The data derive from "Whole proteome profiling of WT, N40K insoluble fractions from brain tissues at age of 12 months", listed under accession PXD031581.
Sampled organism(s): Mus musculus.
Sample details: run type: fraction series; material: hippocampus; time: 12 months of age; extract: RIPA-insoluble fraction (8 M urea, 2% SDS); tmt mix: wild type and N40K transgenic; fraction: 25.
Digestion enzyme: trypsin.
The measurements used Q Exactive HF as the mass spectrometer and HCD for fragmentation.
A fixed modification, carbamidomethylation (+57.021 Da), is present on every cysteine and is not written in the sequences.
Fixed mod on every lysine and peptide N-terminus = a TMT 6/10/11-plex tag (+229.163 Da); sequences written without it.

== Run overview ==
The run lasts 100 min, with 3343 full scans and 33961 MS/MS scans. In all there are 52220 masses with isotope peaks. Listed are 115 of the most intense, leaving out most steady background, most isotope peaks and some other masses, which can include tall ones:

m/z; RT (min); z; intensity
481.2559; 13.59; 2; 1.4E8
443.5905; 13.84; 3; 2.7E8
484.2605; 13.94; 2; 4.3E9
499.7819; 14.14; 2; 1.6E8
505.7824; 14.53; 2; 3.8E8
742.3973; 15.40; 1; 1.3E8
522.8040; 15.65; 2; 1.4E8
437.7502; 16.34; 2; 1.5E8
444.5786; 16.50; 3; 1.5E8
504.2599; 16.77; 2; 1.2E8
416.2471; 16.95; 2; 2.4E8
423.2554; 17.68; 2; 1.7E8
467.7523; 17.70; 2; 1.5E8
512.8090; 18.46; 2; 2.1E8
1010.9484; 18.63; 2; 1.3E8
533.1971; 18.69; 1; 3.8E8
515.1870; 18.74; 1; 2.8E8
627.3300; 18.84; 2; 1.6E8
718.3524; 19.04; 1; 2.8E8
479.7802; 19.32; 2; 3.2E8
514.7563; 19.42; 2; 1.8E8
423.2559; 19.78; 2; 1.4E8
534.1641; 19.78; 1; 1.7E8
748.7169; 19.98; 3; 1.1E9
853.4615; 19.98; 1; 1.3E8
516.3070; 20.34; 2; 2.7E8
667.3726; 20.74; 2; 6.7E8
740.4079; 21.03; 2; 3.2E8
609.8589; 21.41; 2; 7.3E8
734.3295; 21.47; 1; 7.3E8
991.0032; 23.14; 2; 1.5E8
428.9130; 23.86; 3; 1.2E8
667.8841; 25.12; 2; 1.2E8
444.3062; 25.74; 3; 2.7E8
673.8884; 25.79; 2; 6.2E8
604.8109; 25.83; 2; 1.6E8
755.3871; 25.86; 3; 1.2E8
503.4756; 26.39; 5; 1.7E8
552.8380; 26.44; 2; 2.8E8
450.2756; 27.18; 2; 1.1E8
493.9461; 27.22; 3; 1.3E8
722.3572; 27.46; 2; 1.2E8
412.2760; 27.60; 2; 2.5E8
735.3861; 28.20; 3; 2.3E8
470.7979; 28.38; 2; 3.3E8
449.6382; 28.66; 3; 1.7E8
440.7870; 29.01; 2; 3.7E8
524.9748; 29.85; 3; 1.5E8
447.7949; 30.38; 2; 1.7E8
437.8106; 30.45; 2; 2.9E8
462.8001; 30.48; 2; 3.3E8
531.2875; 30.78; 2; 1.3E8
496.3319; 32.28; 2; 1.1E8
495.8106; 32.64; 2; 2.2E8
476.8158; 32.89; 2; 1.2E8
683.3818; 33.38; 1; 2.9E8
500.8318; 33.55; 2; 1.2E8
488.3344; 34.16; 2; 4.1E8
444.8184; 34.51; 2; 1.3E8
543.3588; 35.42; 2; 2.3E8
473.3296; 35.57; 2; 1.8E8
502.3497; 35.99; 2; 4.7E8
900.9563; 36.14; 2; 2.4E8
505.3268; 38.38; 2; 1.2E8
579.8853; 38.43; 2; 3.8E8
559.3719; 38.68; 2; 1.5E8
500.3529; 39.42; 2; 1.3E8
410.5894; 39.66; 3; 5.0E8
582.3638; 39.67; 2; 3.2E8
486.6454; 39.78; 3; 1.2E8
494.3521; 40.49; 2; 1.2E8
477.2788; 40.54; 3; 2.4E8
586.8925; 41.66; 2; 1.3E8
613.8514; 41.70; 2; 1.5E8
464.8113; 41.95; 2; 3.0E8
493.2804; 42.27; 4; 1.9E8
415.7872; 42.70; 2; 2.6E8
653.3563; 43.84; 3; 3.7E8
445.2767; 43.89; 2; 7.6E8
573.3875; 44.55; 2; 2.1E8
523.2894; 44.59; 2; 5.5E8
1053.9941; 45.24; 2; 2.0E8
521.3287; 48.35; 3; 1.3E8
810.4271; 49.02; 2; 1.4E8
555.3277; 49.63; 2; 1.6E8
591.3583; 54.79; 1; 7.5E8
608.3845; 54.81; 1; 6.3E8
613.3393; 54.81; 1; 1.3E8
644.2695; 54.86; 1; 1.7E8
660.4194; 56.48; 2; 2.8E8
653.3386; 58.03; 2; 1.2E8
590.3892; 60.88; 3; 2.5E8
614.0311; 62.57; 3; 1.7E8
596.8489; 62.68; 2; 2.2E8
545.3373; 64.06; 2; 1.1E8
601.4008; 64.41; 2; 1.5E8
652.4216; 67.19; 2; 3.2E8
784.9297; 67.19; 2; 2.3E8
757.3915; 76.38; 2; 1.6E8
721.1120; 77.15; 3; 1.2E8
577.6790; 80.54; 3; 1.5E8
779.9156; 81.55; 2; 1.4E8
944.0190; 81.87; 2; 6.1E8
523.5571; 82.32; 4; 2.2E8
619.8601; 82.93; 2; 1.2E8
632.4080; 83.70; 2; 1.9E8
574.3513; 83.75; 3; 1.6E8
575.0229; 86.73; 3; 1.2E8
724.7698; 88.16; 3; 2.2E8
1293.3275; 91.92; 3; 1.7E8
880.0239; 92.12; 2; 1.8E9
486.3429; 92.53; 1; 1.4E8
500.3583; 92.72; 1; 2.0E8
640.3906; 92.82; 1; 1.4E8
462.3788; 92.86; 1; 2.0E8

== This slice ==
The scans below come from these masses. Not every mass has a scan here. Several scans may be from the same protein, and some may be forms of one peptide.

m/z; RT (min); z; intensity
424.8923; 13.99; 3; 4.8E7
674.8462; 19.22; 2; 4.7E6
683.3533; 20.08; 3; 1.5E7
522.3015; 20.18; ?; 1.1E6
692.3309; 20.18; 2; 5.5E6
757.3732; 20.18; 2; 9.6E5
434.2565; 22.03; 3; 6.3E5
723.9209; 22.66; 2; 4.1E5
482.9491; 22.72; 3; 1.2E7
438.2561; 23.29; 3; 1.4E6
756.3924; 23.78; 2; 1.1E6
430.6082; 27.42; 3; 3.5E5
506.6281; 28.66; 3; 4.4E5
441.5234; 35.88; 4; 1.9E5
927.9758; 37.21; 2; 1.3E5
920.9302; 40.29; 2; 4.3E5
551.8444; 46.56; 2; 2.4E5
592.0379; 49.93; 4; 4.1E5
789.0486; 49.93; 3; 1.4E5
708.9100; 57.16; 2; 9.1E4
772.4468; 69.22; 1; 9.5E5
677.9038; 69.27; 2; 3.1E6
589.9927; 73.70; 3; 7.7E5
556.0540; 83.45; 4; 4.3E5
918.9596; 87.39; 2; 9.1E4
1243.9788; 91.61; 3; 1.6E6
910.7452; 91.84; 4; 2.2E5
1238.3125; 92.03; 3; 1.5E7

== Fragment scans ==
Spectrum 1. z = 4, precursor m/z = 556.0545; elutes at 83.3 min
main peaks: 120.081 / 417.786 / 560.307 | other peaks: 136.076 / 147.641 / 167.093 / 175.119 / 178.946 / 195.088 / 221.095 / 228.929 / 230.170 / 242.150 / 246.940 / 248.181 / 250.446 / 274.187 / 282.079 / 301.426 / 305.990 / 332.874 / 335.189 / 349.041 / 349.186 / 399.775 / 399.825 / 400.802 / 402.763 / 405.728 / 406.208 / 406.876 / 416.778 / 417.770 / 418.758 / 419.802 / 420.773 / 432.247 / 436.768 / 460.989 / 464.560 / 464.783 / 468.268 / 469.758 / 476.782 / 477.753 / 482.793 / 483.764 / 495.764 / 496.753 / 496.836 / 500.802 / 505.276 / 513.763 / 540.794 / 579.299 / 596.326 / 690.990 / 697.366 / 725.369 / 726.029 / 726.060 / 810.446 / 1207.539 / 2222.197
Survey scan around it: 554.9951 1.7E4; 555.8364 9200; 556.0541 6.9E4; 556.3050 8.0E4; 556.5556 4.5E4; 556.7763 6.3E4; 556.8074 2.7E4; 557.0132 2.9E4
Marked peaks: 175.119 -> y(1) +R, 274.187 -> y(2) +V, 468.268 -> y(4) +GH, 596.326 -> y(5) +Q, 725.369 -> y(6) +E, 432.247 -> b(2) +MA, 560.307 -> b(3) +Q, 697.366 -> b(4) +H, 349.186 -> b(4)++, 810.446 -> b(5) +L, 405.728 -> b(5)++, 469.758 -> b(6)++ +Q, 505.276 -> b(7)++ +A, 540.794 -> b(8)++ +A, 579.299 -> y(5)-NH3, 242.150 -> int. AAV, 120.081 -> imm. F, 230.170 -> intact tag
Interpretation: MAQHLQAAVAFVEQGHVR
Confidence: secure
From: U3 small nucleolar ribonucleoprotein protein IMP3 (Imp3, Q921Y2)

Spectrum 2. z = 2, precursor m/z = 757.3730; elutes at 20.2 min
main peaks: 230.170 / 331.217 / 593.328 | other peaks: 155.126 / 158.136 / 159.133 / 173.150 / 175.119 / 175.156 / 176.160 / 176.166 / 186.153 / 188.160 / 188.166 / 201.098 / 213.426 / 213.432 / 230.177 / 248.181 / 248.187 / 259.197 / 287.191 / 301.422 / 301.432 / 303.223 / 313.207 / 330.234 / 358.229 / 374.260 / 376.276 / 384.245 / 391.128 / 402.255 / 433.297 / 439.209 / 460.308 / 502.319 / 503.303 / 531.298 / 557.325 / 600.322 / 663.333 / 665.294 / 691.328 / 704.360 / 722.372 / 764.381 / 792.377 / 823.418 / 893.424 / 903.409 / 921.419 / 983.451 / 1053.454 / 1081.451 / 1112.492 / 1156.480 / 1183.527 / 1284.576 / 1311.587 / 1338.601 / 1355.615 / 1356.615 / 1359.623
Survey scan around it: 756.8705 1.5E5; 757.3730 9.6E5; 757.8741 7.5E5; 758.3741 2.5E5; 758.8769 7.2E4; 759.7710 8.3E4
Marked peaks: 376.276 -> y(1) +K, 433.297 -> y(2) +G, 593.328 -> y(3) +C, 722.372 -> y(4) +E, 823.418 -> y(5) +T, 983.451 -> y(6) +C, 1112.492 -> y(7) +E, 1183.527 -> y(8) +A, 331.217 -> b(1) +T, 402.255 -> b(2) +A, 531.298 -> b(3) +E, 691.328 -> b(4) +C, 792.377 -> b(5) +T, 921.419 -> b(6) +E, 1081.451 -> b(7) +C, 704.360 -> y(4)-H2O, 384.245 -> b(2)-H2O, 903.409 -> b(6)-H2O, 303.223 -> a(1), 374.260 -> a(2), 503.303 -> a(3), 663.333 -> a(4), 764.381 -> a(5), 893.424 -> a(6), 1053.454 -> a(7), 391.128 -> int. ECT, 230.170 -> intact tag
Interpretation: TAECTECGK
Confidence: secure
From: Zinc finger protein 672 (Znf672, Q99LH4)

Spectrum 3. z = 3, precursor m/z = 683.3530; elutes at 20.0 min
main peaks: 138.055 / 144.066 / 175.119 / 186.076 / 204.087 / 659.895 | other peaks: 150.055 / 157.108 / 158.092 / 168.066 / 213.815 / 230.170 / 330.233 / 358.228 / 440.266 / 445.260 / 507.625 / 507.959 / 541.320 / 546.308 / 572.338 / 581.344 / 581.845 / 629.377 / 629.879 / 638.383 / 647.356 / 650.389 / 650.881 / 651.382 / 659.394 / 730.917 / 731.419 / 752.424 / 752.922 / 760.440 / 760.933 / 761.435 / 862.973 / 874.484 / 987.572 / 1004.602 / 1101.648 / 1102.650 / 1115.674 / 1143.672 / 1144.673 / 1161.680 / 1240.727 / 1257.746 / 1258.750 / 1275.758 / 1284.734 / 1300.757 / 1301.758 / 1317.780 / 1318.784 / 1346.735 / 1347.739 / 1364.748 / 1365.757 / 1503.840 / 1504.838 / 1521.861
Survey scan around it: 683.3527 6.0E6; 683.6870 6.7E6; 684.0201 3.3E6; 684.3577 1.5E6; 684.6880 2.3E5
Marked peaks: 175.119 -> y(1) +R, 358.228 -> b(1) +Q, 445.260 -> b(2) +S, 546.308 -> b(3) +T, 647.356 -> b(4) +T, 760.440 -> b(5) +L, 874.484 -> b(6) +N, 987.572 -> b(7) +L, 1143.672 -> b(8) +R, 572.338 -> b(8)++, 157.108 -> y(1)-H2O, 158.092 -> y(1)-NH3, 541.320 -> y(4)-NH3, 330.233 -> a(1), 1115.674 -> a(8), 138.055 -> HexNAc fragment oxonium, 144.066 -> HexNAc fragment oxonium, 168.066 -> HexNAc-2H2O oxonium, 186.076 -> HexNAc-H2O oxonium, 204.087 -> HexNAc oxonium, 507.625 -> Y1+++, 659.394 -> Y0++, 760.933 -> Y1++, 1317.780 -> Y0, 230.170 -> intact tag, 507.959 -> Y1+++ isotope, 659.895 -> Y0++ isotope, 1144.673 -> b(8) isotope, 1318.784 -> Y0 isotope
Interpretation: QSTTLNLRR and O-linked sugar of composition HexNAc2Hex2 (+730.264 Da), position not fixed by the fragments
Confidence: probable
From: Oligodendrocyte-myelin glycoprotein (Omg, Q63912)

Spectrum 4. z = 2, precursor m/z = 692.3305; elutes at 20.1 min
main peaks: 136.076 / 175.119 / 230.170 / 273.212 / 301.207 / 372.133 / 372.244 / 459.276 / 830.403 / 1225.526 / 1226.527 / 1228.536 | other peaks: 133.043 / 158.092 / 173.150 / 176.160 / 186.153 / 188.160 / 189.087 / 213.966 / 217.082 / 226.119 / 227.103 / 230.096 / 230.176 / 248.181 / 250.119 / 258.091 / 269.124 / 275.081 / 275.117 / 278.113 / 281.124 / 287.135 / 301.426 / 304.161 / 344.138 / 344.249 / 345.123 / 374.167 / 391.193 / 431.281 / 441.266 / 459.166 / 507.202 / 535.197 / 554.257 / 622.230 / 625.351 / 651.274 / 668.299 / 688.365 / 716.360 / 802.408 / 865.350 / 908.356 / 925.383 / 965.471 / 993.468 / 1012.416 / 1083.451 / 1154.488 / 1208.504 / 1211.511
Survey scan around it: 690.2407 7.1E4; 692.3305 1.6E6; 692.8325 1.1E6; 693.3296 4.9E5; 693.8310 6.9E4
Marked peaks: 175.119 -> y(1) +R, 304.161 -> y(2) +E, 391.193 -> y(3) +S, 554.257 -> y(4) +Y, 668.299 -> y(5) +N, 925.383 -> y(7) +PC, 1012.416 -> y(8) +S, 1083.451 -> y(9) +A, 301.207 -> b(1) +A, 372.244 -> b(2) +A, 459.276 -> b(3) +S, 716.360 -> b(5) +PC, 830.403 -> b(6) +N, 993.468 -> b(7) +Y, 158.092 -> y(1)-NH3, 287.135 -> y(2)-NH3, 374.167 -> y(3)-NH3, 651.274 -> y(5)-NH3, 908.356 -> y(7)-NH3, 441.266 -> b(3)-H2O, 273.212 -> a(1), 344.249 -> a(2), 431.281 -> a(3), 688.365 -> a(5), 802.408 -> a(6), 965.471 -> a(7), 189.087 -> int. SE-CO, 217.082 -> int. SE, 230.096 -> int. PC-CO, 250.119 -> int. NY-CO, 258.091 -> int. PC, 275.081 -> int. CN, 278.113 -> int. NY, 345.123 -> int. SPC, 372.133 -> int. PCN, 459.166 -> int. SPCN, 535.197 -> int. PCNY, 622.230 -> int. PCNYS, 133.043 -> imm. C(cam), 136.076 -> imm. Y, 230.170 -> intact tag
Interpretation: AASPCNYSER
Confidence: secure
From: Brain-enriched guanylate kinase-associated protein (Begain, Q68EF6)

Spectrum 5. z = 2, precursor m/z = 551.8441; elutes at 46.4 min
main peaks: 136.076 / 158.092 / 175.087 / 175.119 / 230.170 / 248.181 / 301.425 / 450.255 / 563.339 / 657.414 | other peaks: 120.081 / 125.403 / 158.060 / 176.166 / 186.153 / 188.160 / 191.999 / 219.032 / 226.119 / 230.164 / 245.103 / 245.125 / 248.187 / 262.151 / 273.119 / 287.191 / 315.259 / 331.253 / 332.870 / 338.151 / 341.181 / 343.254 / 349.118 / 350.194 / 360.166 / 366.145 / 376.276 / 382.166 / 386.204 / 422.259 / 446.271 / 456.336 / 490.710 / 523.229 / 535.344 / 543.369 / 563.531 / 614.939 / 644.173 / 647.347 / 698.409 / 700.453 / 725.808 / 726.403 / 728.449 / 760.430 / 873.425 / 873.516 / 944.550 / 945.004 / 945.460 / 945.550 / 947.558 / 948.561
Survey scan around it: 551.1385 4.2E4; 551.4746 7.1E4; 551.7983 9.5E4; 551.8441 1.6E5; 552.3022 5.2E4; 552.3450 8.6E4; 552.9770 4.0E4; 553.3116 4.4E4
Marked peaks: 175.119 -> y(1) +R, 262.151 -> y(2) +S, 446.271 -> y(4) +AI, 647.347 -> y(6) +SN, 760.430 -> y(7) +L, 343.254 -> b(1) +L, 456.336 -> b(2) +L, 543.369 -> b(3) +S, 657.414 -> b(4) +N, 728.449 -> b(5) +A, 158.092 -> y(1)-NH3, 245.125 -> y(2)-NH3, 315.259 -> a(1), 700.453 -> a(5), 273.119 -> int. SNA, 386.204 -> int. LSNA, 230.170 -> intact tag
Interpretation: LLSNAISR
Confidence: secure
From: E3 ubiquitin-protein ligase SMURF1 (Smurf1, Q9CUN6)

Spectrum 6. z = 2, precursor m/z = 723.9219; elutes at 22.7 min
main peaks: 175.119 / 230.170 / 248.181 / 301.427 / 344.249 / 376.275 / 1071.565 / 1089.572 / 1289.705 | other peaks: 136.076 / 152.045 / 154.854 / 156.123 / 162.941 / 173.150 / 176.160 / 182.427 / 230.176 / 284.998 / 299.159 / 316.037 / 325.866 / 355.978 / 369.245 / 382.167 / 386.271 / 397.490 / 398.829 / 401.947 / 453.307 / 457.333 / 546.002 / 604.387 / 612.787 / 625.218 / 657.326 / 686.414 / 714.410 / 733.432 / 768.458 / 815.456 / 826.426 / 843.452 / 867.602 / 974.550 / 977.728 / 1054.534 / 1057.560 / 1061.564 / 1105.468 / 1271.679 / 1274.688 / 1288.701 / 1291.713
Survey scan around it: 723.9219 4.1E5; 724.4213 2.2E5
Marked peaks: 376.275 -> y(1) +K, 604.387 -> y(3) +LD, 733.432 -> y(4) +E, 1061.564 -> y(7) +AQE, 386.271 -> b(1) +R, 714.410 -> b(4) +AQE, 843.452 -> b(5) +E, 1071.565 -> b(7) +LD, 826.426 -> b(5)-NH3, 1054.534 -> b(7)-NH3, 686.414 -> a(4), 815.456 -> a(5), 230.170 -> intact tag
Interpretation: RAQEELDK
Confidence: probable
From: Brain-enriched guanylate kinase-associated protein (Begain, Q68EF6)

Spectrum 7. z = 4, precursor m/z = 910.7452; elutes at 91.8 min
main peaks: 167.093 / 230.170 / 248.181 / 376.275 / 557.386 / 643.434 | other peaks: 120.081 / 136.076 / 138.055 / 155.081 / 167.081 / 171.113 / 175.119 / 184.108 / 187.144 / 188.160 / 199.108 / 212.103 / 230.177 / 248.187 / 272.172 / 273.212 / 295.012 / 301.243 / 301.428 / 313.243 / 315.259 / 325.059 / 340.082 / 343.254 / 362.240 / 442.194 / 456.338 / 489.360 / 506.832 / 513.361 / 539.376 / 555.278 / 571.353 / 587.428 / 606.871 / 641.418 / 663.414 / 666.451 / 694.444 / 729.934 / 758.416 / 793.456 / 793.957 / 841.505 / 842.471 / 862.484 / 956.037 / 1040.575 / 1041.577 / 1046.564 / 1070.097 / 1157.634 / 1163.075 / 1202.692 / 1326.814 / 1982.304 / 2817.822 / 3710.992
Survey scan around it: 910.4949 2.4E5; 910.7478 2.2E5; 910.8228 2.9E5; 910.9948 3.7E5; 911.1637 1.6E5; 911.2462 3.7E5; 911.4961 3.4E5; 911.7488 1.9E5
Marked peaks: 175.119 -> y(1) +R, 842.471 -> y(7), 1040.575 -> y(9) +PT, 587.428 -> b(1) +K, 506.832 -> b(5)++, 571.353 -> b(6)++ +E, 606.871 -> b(7)++ +A, 663.414 -> b(8)++ +L, 793.456 -> b(10)++ +ME, 120.081 -> imm. F, 230.170 -> intact tag, 793.957 -> b(10)++ isotope, 1041.577 -> y(9) isotope
Interpretation: KPVTQEALMEHLTTCFPGVPTPSQEILR via the M+2 peak
Confidence: probable
From: Storkhead-box protein 2 (Stox2, Q499E5)

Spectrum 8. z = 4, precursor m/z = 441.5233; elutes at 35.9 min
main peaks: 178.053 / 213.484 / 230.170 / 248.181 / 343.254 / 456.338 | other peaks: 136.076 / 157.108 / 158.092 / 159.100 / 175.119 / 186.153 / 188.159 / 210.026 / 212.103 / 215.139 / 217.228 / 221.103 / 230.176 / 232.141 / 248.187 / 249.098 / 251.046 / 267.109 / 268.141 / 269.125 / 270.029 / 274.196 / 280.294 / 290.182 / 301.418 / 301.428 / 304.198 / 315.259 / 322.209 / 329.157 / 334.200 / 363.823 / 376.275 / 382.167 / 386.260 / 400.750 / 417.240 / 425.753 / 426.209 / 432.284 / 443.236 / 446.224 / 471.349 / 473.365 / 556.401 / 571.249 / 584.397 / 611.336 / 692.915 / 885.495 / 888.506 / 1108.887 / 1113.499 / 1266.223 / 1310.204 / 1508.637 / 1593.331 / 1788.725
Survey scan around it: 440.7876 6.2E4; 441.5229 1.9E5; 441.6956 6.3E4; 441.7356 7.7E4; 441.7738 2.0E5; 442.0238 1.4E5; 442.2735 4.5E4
Marked peaks: 175.119 -> y(1) +R, 232.141 -> y(2) +G, 443.236 -> y(4) +PN, 400.750 -> y(5)++ +K, 343.254 -> b(1) +I, 456.338 -> b(2) +L, 584.397 -> b(3) +Q, 425.753 -> b(5)++ +HE, 157.108 -> y(1)-H2O, 158.092 -> y(1)-NH3, 329.157 -> y(3)-NH3, 426.209 -> y(4)-NH3, 417.240 -> b(5)-NH3++, 315.259 -> a(1), 556.401 -> a(3), 269.125 -> int. PNG, 230.170 -> intact tag
Interpretation: ILQHELKPNGR
Confidence: secure
From: E3 ubiquitin-protein ligase SMURF1 (Smurf1, Q9CUN6)

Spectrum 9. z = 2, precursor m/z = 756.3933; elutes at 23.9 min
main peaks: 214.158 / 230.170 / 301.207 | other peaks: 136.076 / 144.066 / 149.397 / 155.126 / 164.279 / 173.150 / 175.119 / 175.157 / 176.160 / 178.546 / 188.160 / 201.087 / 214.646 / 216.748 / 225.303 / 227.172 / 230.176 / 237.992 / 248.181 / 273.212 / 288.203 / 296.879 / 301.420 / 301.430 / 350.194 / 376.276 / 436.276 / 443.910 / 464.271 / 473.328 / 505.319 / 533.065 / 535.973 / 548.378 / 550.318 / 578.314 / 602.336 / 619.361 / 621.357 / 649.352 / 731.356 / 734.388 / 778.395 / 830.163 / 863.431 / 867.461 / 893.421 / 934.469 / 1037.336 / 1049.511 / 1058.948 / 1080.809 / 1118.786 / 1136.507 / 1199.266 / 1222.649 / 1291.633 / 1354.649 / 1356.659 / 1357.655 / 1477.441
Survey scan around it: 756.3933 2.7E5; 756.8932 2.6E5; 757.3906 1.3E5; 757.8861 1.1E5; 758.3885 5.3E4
Marked peaks: 376.276 -> y(1) +K, 505.319 -> y(2) +E, 619.361 -> y(3) +N, 734.388 -> y(4) +D, 863.431 -> y(5) +E, 934.469 -> y(6) +A, 301.207 -> b(1) +A, 464.271 -> b(2) +Y, 578.314 -> b(3) +N, 649.352 -> b(4) +A, 778.395 -> b(5) +E, 893.421 -> b(6) +D, 1136.507 -> b(8) +NE, 602.336 -> y(3)-NH3, 273.212 -> a(1), 436.276 -> a(2), 550.318 -> a(3), 621.357 -> a(4), 136.076 -> imm. Y, 230.170 -> intact tag
Interpretation: AYNAEDNEK
Confidence: secure
From: CXXC motif containing zinc binding protein (Czib, Q8BHG2)

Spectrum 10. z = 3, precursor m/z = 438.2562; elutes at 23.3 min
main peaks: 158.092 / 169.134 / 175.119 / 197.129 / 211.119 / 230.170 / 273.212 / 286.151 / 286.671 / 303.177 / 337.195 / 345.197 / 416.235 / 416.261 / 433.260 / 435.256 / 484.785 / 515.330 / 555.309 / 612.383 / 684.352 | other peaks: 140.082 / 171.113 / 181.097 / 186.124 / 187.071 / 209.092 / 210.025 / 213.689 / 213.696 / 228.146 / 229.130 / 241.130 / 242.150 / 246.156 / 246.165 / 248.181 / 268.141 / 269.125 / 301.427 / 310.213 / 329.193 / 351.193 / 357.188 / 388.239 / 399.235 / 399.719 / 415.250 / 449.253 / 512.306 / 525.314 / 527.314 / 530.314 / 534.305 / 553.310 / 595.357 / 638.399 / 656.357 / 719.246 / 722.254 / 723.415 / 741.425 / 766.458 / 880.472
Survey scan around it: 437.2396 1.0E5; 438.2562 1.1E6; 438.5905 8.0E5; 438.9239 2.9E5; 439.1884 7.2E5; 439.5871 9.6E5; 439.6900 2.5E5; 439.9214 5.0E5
Marked peaks: 175.119 -> y(1) +R, 246.156 -> y(2) +A, 303.177 -> y(3) +G, 416.261 -> y(4) +I, 515.330 -> y(5) +V, 612.383 -> y(6) +P, 741.425 -> y(7) +E, 484.785 -> y(9)++ +AR, 345.197 -> b(1) +D, 416.235 -> b(2) +A, 286.671 -> b(3)++ +R, 351.193 -> b(4)++ +E, 399.719 -> b(5)++ +P, 449.253 -> b(6)++ +V, 534.305 -> b(8)++ +IG, 158.092 -> y(1)-NH3, 228.146 -> y(2)-H2O, 229.130 -> y(2)-NH3, 286.151 -> y(3)-NH3, 399.235 -> y(4)-NH3, 595.357 -> y(6)-NH3, 723.415 -> y(7)-H2O, 555.309 -> b(3)-NH3, 684.352 -> b(4)-NH3, 880.472 -> b(6)-NH3, 388.239 -> a(2), 169.134 -> int. PV-CO, 171.113 -> int. IG, 197.129 -> int. PV, 242.150 -> int. IGA, 310.213 -> int. PVI, 357.188 -> int. ARE, 230.170 -> intact tag
Interpretation: DAREPVIGAR
Confidence: secure
From: Chitinase domain-containing protein 1 (Chid1, Q922Q9)

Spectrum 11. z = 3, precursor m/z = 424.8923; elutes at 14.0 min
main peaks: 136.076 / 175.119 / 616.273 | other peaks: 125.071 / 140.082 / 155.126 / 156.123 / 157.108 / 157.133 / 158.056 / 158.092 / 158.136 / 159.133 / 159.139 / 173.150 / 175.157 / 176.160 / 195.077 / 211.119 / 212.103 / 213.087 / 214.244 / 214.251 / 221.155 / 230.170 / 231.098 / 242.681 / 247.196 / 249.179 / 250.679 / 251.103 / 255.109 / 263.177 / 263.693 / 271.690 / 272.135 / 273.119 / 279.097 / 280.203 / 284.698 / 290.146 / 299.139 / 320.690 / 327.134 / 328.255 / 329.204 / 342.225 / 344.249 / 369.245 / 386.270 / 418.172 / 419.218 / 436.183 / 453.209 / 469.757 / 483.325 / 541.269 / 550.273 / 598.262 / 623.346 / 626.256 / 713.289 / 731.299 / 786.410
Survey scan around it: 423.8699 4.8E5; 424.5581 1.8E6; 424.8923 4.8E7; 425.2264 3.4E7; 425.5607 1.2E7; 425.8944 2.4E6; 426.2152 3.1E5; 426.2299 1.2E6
Marked peaks: 175.119 -> y(1) +R, 290.146 -> y(2) +D, 453.209 -> y(3) +Y, 616.273 -> y(4) +Y, 731.299 -> y(5) +D, 386.270 -> b(1) +R, 271.690 -> b(2)++ +R, 329.204 -> b(3)++ +D, 157.108 -> y(1)-H2O, 158.092 -> y(1)-NH3, 272.135 -> y(2)-H2O, 273.119 -> y(2)-NH3, 436.183 -> y(3)-NH3, 598.262 -> y(4)-H2O, 713.289 -> y(5)-H2O, 263.177 -> b(2)-NH3++, 320.690 -> b(3)-NH3++, 541.269 -> b(6)-NH3++, 419.218 -> precursor-NH3+++, 251.103 -> int. DY-CO, 279.097 -> int. DY, 299.139 -> int. YY-CO, 327.134 -> int. YY, 136.076 -> imm. Y, 230.170 -> intact tag
Interpretation: RRDYYDR
Confidence: secure
From: Transformer-2 protein homolog beta (Tra2b, P62996)

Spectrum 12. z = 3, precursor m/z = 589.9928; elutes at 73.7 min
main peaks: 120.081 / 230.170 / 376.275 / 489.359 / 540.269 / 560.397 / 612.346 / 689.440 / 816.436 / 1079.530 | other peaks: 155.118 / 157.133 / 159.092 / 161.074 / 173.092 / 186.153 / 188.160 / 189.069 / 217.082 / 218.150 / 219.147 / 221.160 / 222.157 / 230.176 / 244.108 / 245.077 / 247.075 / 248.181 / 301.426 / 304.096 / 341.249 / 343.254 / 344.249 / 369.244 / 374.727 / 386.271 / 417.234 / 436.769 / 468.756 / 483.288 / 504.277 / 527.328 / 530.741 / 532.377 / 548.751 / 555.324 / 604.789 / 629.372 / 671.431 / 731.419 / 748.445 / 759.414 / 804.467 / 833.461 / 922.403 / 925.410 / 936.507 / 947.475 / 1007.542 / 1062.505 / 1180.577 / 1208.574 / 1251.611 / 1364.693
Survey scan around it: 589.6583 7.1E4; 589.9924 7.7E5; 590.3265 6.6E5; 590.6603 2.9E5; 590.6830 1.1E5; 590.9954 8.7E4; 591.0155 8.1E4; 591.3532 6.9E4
Marked peaks: 376.275 -> y(1) +K, 489.359 -> y(2) +L, 560.397 -> y(3) +A, 689.440 -> y(4) +E, 804.467 -> y(5) +D, 386.271 -> b(1) +R, 629.372 -> b(3) +WG, 833.461 -> b(5) +FG, 417.234 -> b(5)++, 1079.530 -> b(7) +MD, 540.269 -> b(7)++, 1208.574 -> b(8) +E, 604.789 -> b(8)++, 671.431 -> y(4)-H2O, 1364.693 -> y(10)-H2O, 555.324 -> b(2)-NH3, 612.346 -> b(3)-NH3, 759.414 -> b(4)-NH3, 816.436 -> b(5)-NH3, 947.475 -> b(6)-NH3, 1062.505 -> b(7)-NH3, 1180.577 -> a(8), 161.074 -> int. GM-CO, 189.069 -> int. GM, 217.082 -> int. DE-CO, 244.108 -> int. WG, 245.077 -> int. DE, 247.075 -> int. MD, 304.096 -> int. GMD, 120.081 -> imm. F, 159.092 -> imm. W, 230.170 -> intact tag
Interpretation: RWGFGMDEALK
Confidence: secure
From: Regulator of G-protein signaling 7 (Rgs7, O54829)

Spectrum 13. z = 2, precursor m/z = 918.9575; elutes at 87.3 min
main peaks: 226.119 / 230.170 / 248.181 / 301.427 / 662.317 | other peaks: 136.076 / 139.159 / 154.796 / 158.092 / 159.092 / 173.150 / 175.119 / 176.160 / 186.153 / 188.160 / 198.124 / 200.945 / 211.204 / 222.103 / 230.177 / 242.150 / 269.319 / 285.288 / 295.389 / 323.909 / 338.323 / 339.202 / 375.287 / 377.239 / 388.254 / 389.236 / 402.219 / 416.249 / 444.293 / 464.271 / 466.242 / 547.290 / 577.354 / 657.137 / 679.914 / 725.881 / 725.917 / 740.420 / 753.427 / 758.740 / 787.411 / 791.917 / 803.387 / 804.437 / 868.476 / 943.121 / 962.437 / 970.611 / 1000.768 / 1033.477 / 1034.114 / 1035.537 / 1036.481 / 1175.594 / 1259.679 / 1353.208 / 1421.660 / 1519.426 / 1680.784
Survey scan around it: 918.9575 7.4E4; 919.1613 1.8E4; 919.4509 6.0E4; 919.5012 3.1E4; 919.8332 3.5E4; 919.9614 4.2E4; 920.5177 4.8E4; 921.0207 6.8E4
Marked peaks: 175.119 -> y(1) +R, 466.242 -> y(3) +QY, 804.437 -> y(6) +PQI, 1175.594 -> y(9) +WNA, 1421.660 -> y(11) +MD, 416.249 -> b(1) +W, 547.290 -> b(2) +M, 662.317 -> b(3) +D, 962.437 -> b(5) +WN, 1033.477 -> b(6) +A, 158.092 -> y(1)-NH3, 787.411 -> y(6)-NH3, 388.254 -> a(1), 339.202 -> int. PQI, 136.076 -> imm. Y, 159.092 -> imm. W, 230.170 -> intact tag
Interpretation: WMDWNAPQIQYR
Confidence: secure
From: Neural cell adhesion molecule L1 (L1cam, P11627)

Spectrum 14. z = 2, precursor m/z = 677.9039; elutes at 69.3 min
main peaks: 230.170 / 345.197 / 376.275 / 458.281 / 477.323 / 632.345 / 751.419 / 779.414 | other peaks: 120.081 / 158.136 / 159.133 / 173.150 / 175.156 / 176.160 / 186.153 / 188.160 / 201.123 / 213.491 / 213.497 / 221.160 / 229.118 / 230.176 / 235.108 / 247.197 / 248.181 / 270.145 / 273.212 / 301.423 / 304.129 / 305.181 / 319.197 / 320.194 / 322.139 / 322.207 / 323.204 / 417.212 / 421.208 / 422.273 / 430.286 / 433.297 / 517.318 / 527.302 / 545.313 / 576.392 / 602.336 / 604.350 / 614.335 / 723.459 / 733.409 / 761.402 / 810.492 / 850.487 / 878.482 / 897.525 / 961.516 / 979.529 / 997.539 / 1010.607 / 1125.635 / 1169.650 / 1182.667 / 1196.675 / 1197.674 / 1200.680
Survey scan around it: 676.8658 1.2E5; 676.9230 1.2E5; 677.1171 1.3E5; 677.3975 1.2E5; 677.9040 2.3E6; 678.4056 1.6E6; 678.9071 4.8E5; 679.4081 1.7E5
Marked peaks: 376.275 -> y(1) +K, 477.323 -> y(2) +T, 576.392 -> y(3) +V, 723.459 -> y(4) +F, 810.492 -> y(5) +S, 897.525 -> y(6) +S, 1010.607 -> y(7) +L, 345.197 -> b(1) +D, 458.281 -> b(2) +L, 545.313 -> b(3) +S, 632.345 -> b(4) +S, 779.414 -> b(5) +F, 878.482 -> b(6) +V, 979.529 -> b(7) +T, 527.302 -> b(3)-H2O, 614.335 -> b(4)-H2O, 761.402 -> b(5)-H2O, 961.516 -> b(7)-H2O, 430.286 -> a(2), 517.318 -> a(3), 604.350 -> a(4), 751.419 -> a(5), 850.487 -> a(6), 201.123 -> int. LS, 235.108 -> int. SF, 304.129 -> int. SSF-H2O, 322.139 -> int. SSF, 421.208 -> int. SSFV, 120.081 -> imm. F, 230.170 -> intact tag
Interpretation: DLSSFVTK
Confidence: secure
From: Kinesin-like protein KIF3B (Kif3b, Q61771) (or a close relative)

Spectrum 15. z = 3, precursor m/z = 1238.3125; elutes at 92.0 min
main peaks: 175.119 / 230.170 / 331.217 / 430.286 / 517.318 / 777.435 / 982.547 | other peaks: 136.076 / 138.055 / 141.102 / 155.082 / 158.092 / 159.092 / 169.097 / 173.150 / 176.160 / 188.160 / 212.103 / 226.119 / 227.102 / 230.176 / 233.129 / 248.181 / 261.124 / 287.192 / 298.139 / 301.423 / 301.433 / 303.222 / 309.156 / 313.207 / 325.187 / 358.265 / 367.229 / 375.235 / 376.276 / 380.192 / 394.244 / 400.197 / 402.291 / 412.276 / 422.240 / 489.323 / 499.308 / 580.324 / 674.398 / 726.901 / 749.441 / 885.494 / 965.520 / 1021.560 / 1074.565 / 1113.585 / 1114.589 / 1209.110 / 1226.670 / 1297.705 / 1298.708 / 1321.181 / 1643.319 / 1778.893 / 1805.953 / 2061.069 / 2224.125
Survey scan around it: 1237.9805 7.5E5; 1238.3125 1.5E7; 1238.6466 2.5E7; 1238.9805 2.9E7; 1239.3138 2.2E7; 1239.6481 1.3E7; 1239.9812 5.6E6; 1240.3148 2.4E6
Marked peaks: 175.119 -> y(1) +R, 375.235 -> y(3) +SL, 674.398 -> y(5) +LW, 885.494 -> y(7) +PN, 982.547 -> y(8) +P, 1113.585 -> y(9) +M, 1226.670 -> y(10) +L, 1297.705 -> y(11) +A, 331.217 -> b(1) +T, 430.286 -> b(2) +V, 517.318 -> b(3) +S, 777.435 -> b(5) +PY, 1074.565 -> b(8) +PAE, 158.092 -> y(1)-NH3, 965.520 -> y(8)-NH3, 412.276 -> b(2)-H2O, 499.308 -> b(3)-H2O, 303.222 -> a(1), 402.291 -> a(2), 489.323 -> a(3), 749.441 -> a(5), 141.102 -> int. PA-CO, 155.082 -> int. PG, 169.097 -> int. PA, 212.103 -> int. PN, 226.119 -> int. PQ, 227.102 -> int. EP, 233.129 -> int. PY-CO, 261.124 -> int. PY, 298.139 -> int. PAE, 309.156 -> int. PPN, 325.187 -> int. PNL, 380.192 -> int. PGPQ, 422.240 -> int. PPNL, 136.076 -> imm. Y, 159.092 -> imm. W, 230.170 -> intact tag, 1114.589 -> y(9) isotope, 1298.708 -> y(11) isotope
Interpretation: TVSPYPAEPYRYPASPGPQQALMPPNLWSLR
Confidence: probable
From: Brain-enriched guanylate kinase-associated protein (Begain, Q68EF6)

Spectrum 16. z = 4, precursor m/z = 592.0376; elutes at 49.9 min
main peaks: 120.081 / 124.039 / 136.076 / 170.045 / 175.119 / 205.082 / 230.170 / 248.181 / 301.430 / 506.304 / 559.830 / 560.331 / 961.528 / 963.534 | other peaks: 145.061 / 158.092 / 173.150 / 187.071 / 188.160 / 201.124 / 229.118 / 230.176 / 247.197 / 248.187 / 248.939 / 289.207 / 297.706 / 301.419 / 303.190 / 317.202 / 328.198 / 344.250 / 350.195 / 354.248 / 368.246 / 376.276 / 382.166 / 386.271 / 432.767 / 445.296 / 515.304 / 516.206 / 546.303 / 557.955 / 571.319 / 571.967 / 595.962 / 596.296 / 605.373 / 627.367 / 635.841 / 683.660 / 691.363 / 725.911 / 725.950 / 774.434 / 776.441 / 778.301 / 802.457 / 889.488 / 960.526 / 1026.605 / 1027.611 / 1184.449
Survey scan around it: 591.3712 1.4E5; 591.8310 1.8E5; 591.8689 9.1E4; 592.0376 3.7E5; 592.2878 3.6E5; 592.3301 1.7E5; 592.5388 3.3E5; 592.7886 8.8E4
Marked peaks: 205.082 -> y(2) +DA, 386.271 -> b(1) +R, 368.246 -> b(4)++ +HVL, 432.767 -> b(5)++ +E, 571.319 -> b(7)++ +YN, 635.841 -> b(8)++ +E, 595.962 -> b(12)+++, 187.071 -> y(2)-H2O, 506.304 -> b(2)-NH3, 605.373 -> b(3)-NH3, 303.190 -> b(3)-NH3++, 691.363 -> b(9)-H2O++, 516.206 -> int. ERDD, 120.081 -> imm. F, 136.076 -> imm. Y, 230.170 -> intact tag, 596.296 -> b(12)+++ isotope
Interpretation: RHVLEYNEERDDFDLDA
Confidence: probable
From: U3 small nucleolar ribonucleoprotein protein IMP3 (Imp3, Q921Y2)

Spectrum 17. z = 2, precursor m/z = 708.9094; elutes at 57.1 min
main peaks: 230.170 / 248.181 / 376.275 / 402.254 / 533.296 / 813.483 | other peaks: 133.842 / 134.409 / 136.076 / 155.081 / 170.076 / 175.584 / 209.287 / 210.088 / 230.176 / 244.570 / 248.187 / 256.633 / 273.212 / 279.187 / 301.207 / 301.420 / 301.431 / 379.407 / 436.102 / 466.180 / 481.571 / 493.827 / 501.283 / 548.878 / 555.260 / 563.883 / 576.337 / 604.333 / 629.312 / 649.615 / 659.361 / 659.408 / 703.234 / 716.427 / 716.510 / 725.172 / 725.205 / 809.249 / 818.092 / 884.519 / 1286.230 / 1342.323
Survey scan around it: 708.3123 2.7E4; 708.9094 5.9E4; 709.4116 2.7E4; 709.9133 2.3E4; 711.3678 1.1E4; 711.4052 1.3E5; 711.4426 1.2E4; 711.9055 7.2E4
Marked peaks: 376.275 -> y(1) +K, 659.408 -> y(3) +PW, 716.427 -> y(4) +G, 813.483 -> y(5) +P, 884.519 -> y(6) +A, 301.207 -> b(1) +A, 402.254 -> b(2) +T, 533.296 -> b(3) +M, 604.333 -> b(4) +A, 273.212 -> a(1), 576.337 -> a(4), 230.170 -> intact tag
Interpretation: ATMAPGPWK
Confidence: secure
From: Membrane-associated guanylate kinase, WW and PDZ domain-containing protein 2 (Magi2, A0A0G2JE00)

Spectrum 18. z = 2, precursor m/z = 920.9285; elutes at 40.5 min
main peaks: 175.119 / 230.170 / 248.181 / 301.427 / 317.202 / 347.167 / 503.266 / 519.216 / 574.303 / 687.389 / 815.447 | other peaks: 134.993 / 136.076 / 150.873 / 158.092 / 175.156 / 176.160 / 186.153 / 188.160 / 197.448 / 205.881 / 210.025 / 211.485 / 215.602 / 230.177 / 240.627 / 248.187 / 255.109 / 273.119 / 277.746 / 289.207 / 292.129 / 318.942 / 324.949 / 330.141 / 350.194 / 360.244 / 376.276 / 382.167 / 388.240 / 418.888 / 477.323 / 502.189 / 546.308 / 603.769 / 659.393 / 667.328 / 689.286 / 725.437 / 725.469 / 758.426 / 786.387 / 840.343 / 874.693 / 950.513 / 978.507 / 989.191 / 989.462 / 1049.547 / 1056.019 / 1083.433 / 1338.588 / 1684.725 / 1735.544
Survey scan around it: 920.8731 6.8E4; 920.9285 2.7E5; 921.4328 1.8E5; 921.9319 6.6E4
Marked peaks: 175.119 -> y(1) +R, 347.167 -> y(3) +GD, 519.216 -> y(5) +GD, 1083.433 -> y(11), 1338.588 -> y(14) +ALA, 317.202 -> b(1) +S, 388.240 -> b(2) +A, 503.266 -> b(3) +D, 574.303 -> b(4) +A, 687.389 -> b(5) +L, 758.426 -> b(6) +A, 815.447 -> b(7) +G, 978.507 -> b(8) +Y, 1049.547 -> b(9) +A, 158.092 -> y(1)-NH3, 273.119 -> y(2)-NH3, 330.141 -> y(3)-NH3, 502.189 -> y(5)-NH3, 289.207 -> a(1), 360.244 -> a(2), 546.308 -> a(4), 659.393 -> a(5), 950.513 -> a(8), 292.129 -> int. AGY, 136.076 -> imm. Y, 230.170 -> intact tag
Interpretation: SADALAGYAASDGDGDR
Confidence: secure
From: Brain-enriched guanylate kinase-associated protein (Begain, Q68EF6)

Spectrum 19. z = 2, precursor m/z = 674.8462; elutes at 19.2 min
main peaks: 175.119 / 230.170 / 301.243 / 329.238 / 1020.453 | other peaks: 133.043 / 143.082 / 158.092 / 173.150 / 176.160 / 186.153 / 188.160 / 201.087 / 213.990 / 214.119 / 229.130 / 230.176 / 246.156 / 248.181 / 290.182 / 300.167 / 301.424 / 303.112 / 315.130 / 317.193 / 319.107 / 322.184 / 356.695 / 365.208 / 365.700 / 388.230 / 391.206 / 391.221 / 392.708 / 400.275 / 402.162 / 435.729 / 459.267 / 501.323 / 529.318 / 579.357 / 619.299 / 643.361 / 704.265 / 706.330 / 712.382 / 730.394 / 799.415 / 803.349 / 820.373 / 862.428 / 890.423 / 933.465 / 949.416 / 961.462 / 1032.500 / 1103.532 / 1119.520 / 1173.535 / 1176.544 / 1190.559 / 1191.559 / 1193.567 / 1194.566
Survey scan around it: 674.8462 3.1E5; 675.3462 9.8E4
Marked peaks: 175.119 -> y(1) +R, 246.156 -> y(2) +A, 317.193 -> y(3) +A, 388.230 -> y(4) +A, 459.267 -> y(5) +A, 619.299 -> y(6) +C, 706.330 -> y(7) +S, 820.373 -> y(8) +N, 949.416 -> y(9) +E, 1020.453 -> y(10) +A, 329.238 -> b(1) +V, 400.275 -> b(2) +A, 529.318 -> b(3) +E, 643.361 -> b(4) +N, 730.394 -> b(5) +S, 890.423 -> b(6) +C, 961.462 -> b(7) +A, 1032.500 -> b(8) +A, 1103.532 -> b(9) +A, 158.092 -> y(1)-NH3, 229.130 -> y(2)-NH3, 300.167 -> y(3)-NH3, 803.349 -> y(8)-NH3, 712.382 -> b(5)-H2O, 301.243 -> a(1), 501.323 -> a(3), 862.428 -> a(6), 933.465 -> a(7), 143.082 -> int. AA, 201.087 -> int. AE, 214.119 -> int. AAA, 303.112 -> int. CAA, 315.130 -> int. AEN, 319.107 -> int. SCA, 402.162 -> int. AENS, 133.043 -> imm. C(cam), 230.170 -> intact tag
Interpretation: VAENSCAAAAR
Confidence: secure
From: Testis-specific Y-encoded-like protein 4 (Tspyl4, Q8VD63)

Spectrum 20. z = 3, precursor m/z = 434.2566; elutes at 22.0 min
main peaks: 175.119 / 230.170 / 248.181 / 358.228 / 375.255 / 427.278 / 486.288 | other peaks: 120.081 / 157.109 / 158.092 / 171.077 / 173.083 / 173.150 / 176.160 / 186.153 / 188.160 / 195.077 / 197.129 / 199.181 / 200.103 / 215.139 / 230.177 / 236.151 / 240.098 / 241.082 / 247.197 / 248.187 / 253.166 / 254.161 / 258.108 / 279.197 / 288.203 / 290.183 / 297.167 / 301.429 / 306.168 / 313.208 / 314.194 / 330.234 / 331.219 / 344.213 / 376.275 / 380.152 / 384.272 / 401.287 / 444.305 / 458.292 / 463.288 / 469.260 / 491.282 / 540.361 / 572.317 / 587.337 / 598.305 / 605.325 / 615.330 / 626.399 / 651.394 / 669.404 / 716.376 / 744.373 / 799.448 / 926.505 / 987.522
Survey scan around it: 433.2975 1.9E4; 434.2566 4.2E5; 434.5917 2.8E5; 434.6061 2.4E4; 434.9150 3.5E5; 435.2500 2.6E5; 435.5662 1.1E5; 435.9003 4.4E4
Marked peaks: 175.119 -> y(1) +R, 331.219 -> y(2) +R, 444.305 -> y(3) +L, 279.197 -> y(4)++ +I, 358.228 -> b(1) +Q, 486.288 -> b(2) +Q, 615.330 -> b(3) +E, 744.373 -> b(4) +E, 157.109 -> y(1)-H2O, 158.092 -> y(1)-NH3, 313.208 -> y(2)-H2O, 314.194 -> y(2)-NH3, 427.278 -> y(3)-NH3, 540.361 -> y(4)-NH3, 669.404 -> y(5)-NH3, 926.505 -> y(7)-NH3, 469.260 -> b(2)-NH3, 598.305 -> b(3)-NH3, 330.234 -> a(1), 458.292 -> a(2), 587.337 -> a(3), 716.376 -> a(4), 240.098 -> int. QE-H2O, 258.108 -> int. QE, 230.170 -> intact tag
Interpretation: QQEEILRR
Confidence: secure
From: GRB10-interacting GYF protein 2 (Gigyf2, Q6Y7W8)

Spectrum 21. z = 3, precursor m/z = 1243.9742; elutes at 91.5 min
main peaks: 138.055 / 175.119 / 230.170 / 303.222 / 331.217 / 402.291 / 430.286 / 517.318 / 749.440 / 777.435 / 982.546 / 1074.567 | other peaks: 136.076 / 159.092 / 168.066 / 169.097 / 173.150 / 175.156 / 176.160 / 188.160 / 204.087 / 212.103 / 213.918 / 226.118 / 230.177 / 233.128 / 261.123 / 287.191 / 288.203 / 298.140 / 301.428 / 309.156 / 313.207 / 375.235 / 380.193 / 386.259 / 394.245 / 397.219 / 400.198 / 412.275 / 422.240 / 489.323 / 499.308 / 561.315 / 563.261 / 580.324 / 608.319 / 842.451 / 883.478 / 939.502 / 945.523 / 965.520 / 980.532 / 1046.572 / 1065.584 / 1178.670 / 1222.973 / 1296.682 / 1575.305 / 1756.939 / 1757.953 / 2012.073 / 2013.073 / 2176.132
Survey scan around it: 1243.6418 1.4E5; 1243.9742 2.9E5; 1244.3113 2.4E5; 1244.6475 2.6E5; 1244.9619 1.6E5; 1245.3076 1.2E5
Marked peaks: 175.119 -> y(1) +R, 288.203 -> y(2) +L, 375.235 -> y(3) +S, 561.315 -> y(4) +W, 982.546 -> y(8), 331.217 -> b(1) +T, 430.286 -> b(2) +V, 517.318 -> b(3) +S, 777.435 -> b(5) +PY, 945.523 -> b(7) +PA, 1074.567 -> b(8) +E, 965.520 -> y(8)-NH3, 412.275 -> b(2)-H2O, 499.308 -> b(3)-H2O, 303.222 -> a(1), 402.291 -> a(2), 489.323 -> a(3), 749.440 -> a(5), 1046.572 -> a(8), 169.097 -> int. PA, 212.103 -> int. PN, 226.118 -> int. PQ, 233.128 -> int. PY-CO, 261.123 -> int. PY, 298.140 -> int. PAE, 309.156 -> int. PPN, 422.240 -> int. PPNL, 608.319 -> int. PPNLW, 136.076 -> imm. Y, 159.092 -> imm. W, 230.170 -> intact tag
Interpretation: TVSPYPAEPYRYPASP(+15.99)GPQQALMPPNLWSLR via the M+1 peak
Confidence: uncertain
Could also be: TVSPYPAEPYRYPASPGPQQALM(+15.99)PPNLWSLR via the M+1 peak, outside chance
These differ only in where the modification sits.
From: Brain-enriched guanylate kinase-associated protein (Begain, Q68EF6), if the peptide is right

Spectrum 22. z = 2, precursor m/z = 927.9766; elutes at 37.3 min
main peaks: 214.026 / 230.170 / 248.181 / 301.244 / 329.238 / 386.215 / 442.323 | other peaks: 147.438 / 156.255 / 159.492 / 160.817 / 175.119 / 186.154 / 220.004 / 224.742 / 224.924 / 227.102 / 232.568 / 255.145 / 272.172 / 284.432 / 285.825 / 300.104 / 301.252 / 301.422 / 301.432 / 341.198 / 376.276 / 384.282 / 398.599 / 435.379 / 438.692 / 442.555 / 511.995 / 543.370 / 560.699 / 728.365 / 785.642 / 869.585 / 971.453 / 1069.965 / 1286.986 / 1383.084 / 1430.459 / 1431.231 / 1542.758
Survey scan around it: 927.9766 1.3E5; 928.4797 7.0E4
Marked peaks: 175.119 -> y(1) +R, 272.172 -> y(2) +P, 386.215 -> y(3) +N, 728.365 -> y(6) +VQD, 971.453 -> y(8) +QD, 329.238 -> b(1) +V, 442.323 -> b(2) +L, 543.370 -> b(3) +T, 255.145 -> y(2)-NH3, 301.244 -> a(1), 230.170 -> intact tag
Interpretation: VLTPEDQDVQDNPR
Confidence: secure
From: 12S rRNA N(4)-cytidine methyltransferase METTL15 (Mettl15, Q9DCL4)

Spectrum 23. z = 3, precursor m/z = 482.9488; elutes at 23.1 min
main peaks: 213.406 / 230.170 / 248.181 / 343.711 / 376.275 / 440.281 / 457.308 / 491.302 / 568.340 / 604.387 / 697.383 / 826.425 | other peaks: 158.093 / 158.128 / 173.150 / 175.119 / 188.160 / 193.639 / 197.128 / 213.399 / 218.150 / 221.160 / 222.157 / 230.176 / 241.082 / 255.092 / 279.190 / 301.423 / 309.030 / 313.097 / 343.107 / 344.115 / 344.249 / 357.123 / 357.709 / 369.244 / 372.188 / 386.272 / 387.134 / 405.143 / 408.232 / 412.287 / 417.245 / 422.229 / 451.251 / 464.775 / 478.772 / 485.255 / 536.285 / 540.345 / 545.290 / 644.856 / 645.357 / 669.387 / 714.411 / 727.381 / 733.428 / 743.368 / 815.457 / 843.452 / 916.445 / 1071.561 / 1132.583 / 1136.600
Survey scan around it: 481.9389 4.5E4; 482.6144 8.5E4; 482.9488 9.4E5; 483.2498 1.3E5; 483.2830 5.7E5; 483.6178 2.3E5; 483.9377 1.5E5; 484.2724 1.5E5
Same neutral mass as scan 6, in a different charge state and at about the same time. Recurring here: that scan's b(1), b(4), b(5), b(7), y(1), y(3) and y(4).
Marked peaks: 376.275 -> y(1) +K, 491.302 -> y(2) +D, 604.387 -> y(3) +L, 733.428 -> y(4) +E, 386.272 -> b(1) +R, 193.639 -> b(1)++, 457.308 -> b(2) +A, 714.411 -> b(4) +QE, 357.709 -> b(4)++, 843.452 -> b(5) +E, 422.229 -> b(5)++, 478.772 -> b(6)++ +L, 1071.561 -> b(7) +D, 536.285 -> b(7)++, 440.281 -> b(2)-NH3, 568.340 -> b(3)-NH3, 697.383 -> b(4)-NH3, 826.425 -> b(5)-NH3, 815.457 -> a(5), 230.170 -> intact tag
Interpretation: RAQEELDK
Confidence: secure
From: Brain-enriched guanylate kinase-associated protein (Begain, Q68EF6)

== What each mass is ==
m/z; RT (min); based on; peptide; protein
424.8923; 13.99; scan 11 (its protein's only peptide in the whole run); RRDYYDR; Tra2b (rests on one peptide)
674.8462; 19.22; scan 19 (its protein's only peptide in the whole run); VAENSCAAAAR; Tspyl4 (rests on one peptide)
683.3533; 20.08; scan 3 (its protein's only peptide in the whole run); QSTTLNLRR with O-linked sugar of composition HexNAc2Hex2 (+730.264 Da) (unlocalised); Omg (rests on one peptide)
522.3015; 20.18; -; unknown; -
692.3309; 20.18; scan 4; AASPCNYSER; Begain
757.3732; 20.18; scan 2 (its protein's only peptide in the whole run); TAECTECGK; Znf672 (rests on one peptide)
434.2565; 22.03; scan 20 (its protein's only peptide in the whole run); QQEEILRR; Gigyf2 (rests on one peptide)
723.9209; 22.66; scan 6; RAQEELDK; Begain
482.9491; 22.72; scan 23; RAQEELDK; Begain
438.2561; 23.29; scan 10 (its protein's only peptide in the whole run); DAREPVIGAR; Chid1 (rests on one peptide)
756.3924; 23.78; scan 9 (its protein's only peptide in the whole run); AYNAEDNEK; Czib (rests on one peptide)
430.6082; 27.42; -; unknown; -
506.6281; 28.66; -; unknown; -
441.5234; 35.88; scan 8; ILQHELKPNGR; Smurf1
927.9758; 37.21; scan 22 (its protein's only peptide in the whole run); VLTPEDQDVQDNPR; Mettl15 (rests on one peptide)
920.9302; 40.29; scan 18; SADALAGYAASDGDGDR; Begain
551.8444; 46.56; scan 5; LLSNAISR; Smurf1
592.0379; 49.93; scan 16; RHVLEYNEERDDFDLDA; Imp3
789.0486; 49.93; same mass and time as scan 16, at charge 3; RHVLEYNEERDDFDLDA; Imp3
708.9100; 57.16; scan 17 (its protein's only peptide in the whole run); ATMAPGPWK; Magi2 (rests on one peptide)
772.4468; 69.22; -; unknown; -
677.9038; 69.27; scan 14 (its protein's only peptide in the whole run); DLSSFVTK; Kif3b (or a close relative) (rests on one peptide)
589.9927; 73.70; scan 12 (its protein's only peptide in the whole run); RWGFGMDEALK; Rgs7 (rests on one peptide)
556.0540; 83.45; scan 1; MAQHLQAAVAFVEQGHVR; Imp3
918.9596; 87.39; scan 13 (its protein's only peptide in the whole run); WMDWNAPQIQYR; L1cam (rests on one peptide)
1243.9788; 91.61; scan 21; TVSPYPAEPYRYPASP(+15.99)GPQQALMPPNLWSLR via the M+1 peak (uncertain); Begain, if the peptide is right
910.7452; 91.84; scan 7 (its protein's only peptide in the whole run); KPVTQEALMEHLTTCFPGVPTPSQEILR via the M+2 peak; Stox2 (rests on one peptide)
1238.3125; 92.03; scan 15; TVSPYPAEPYRYPASPGPQQALMPPNLWSLR; Begain

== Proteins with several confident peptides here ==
- Scans 1 and 16: 2 peptides of U3 small nucleolar ribonucleoprotein protein IMP3 (Imp3, Q921Y2). These scans cover residues 120-137 and 168-184 of its 184 residues.
- Scans 4, 6, 15, 18 and 23: 4 peptides of Brain-enriched guanylate kinase-associated protein (Begain, Q68EF6). These scans cover residues 45-52, 370-400, 439-448 and 514-530 of its 600 residues. Scan 21 may belong here too.
- Scans 5 and 8: 2 peptides of E3 ubiquitin-protein ligase SMURF1 (Smurf1, Q9CUN6). These scans cover residues 100-107 and 539-549 of its 731 residues.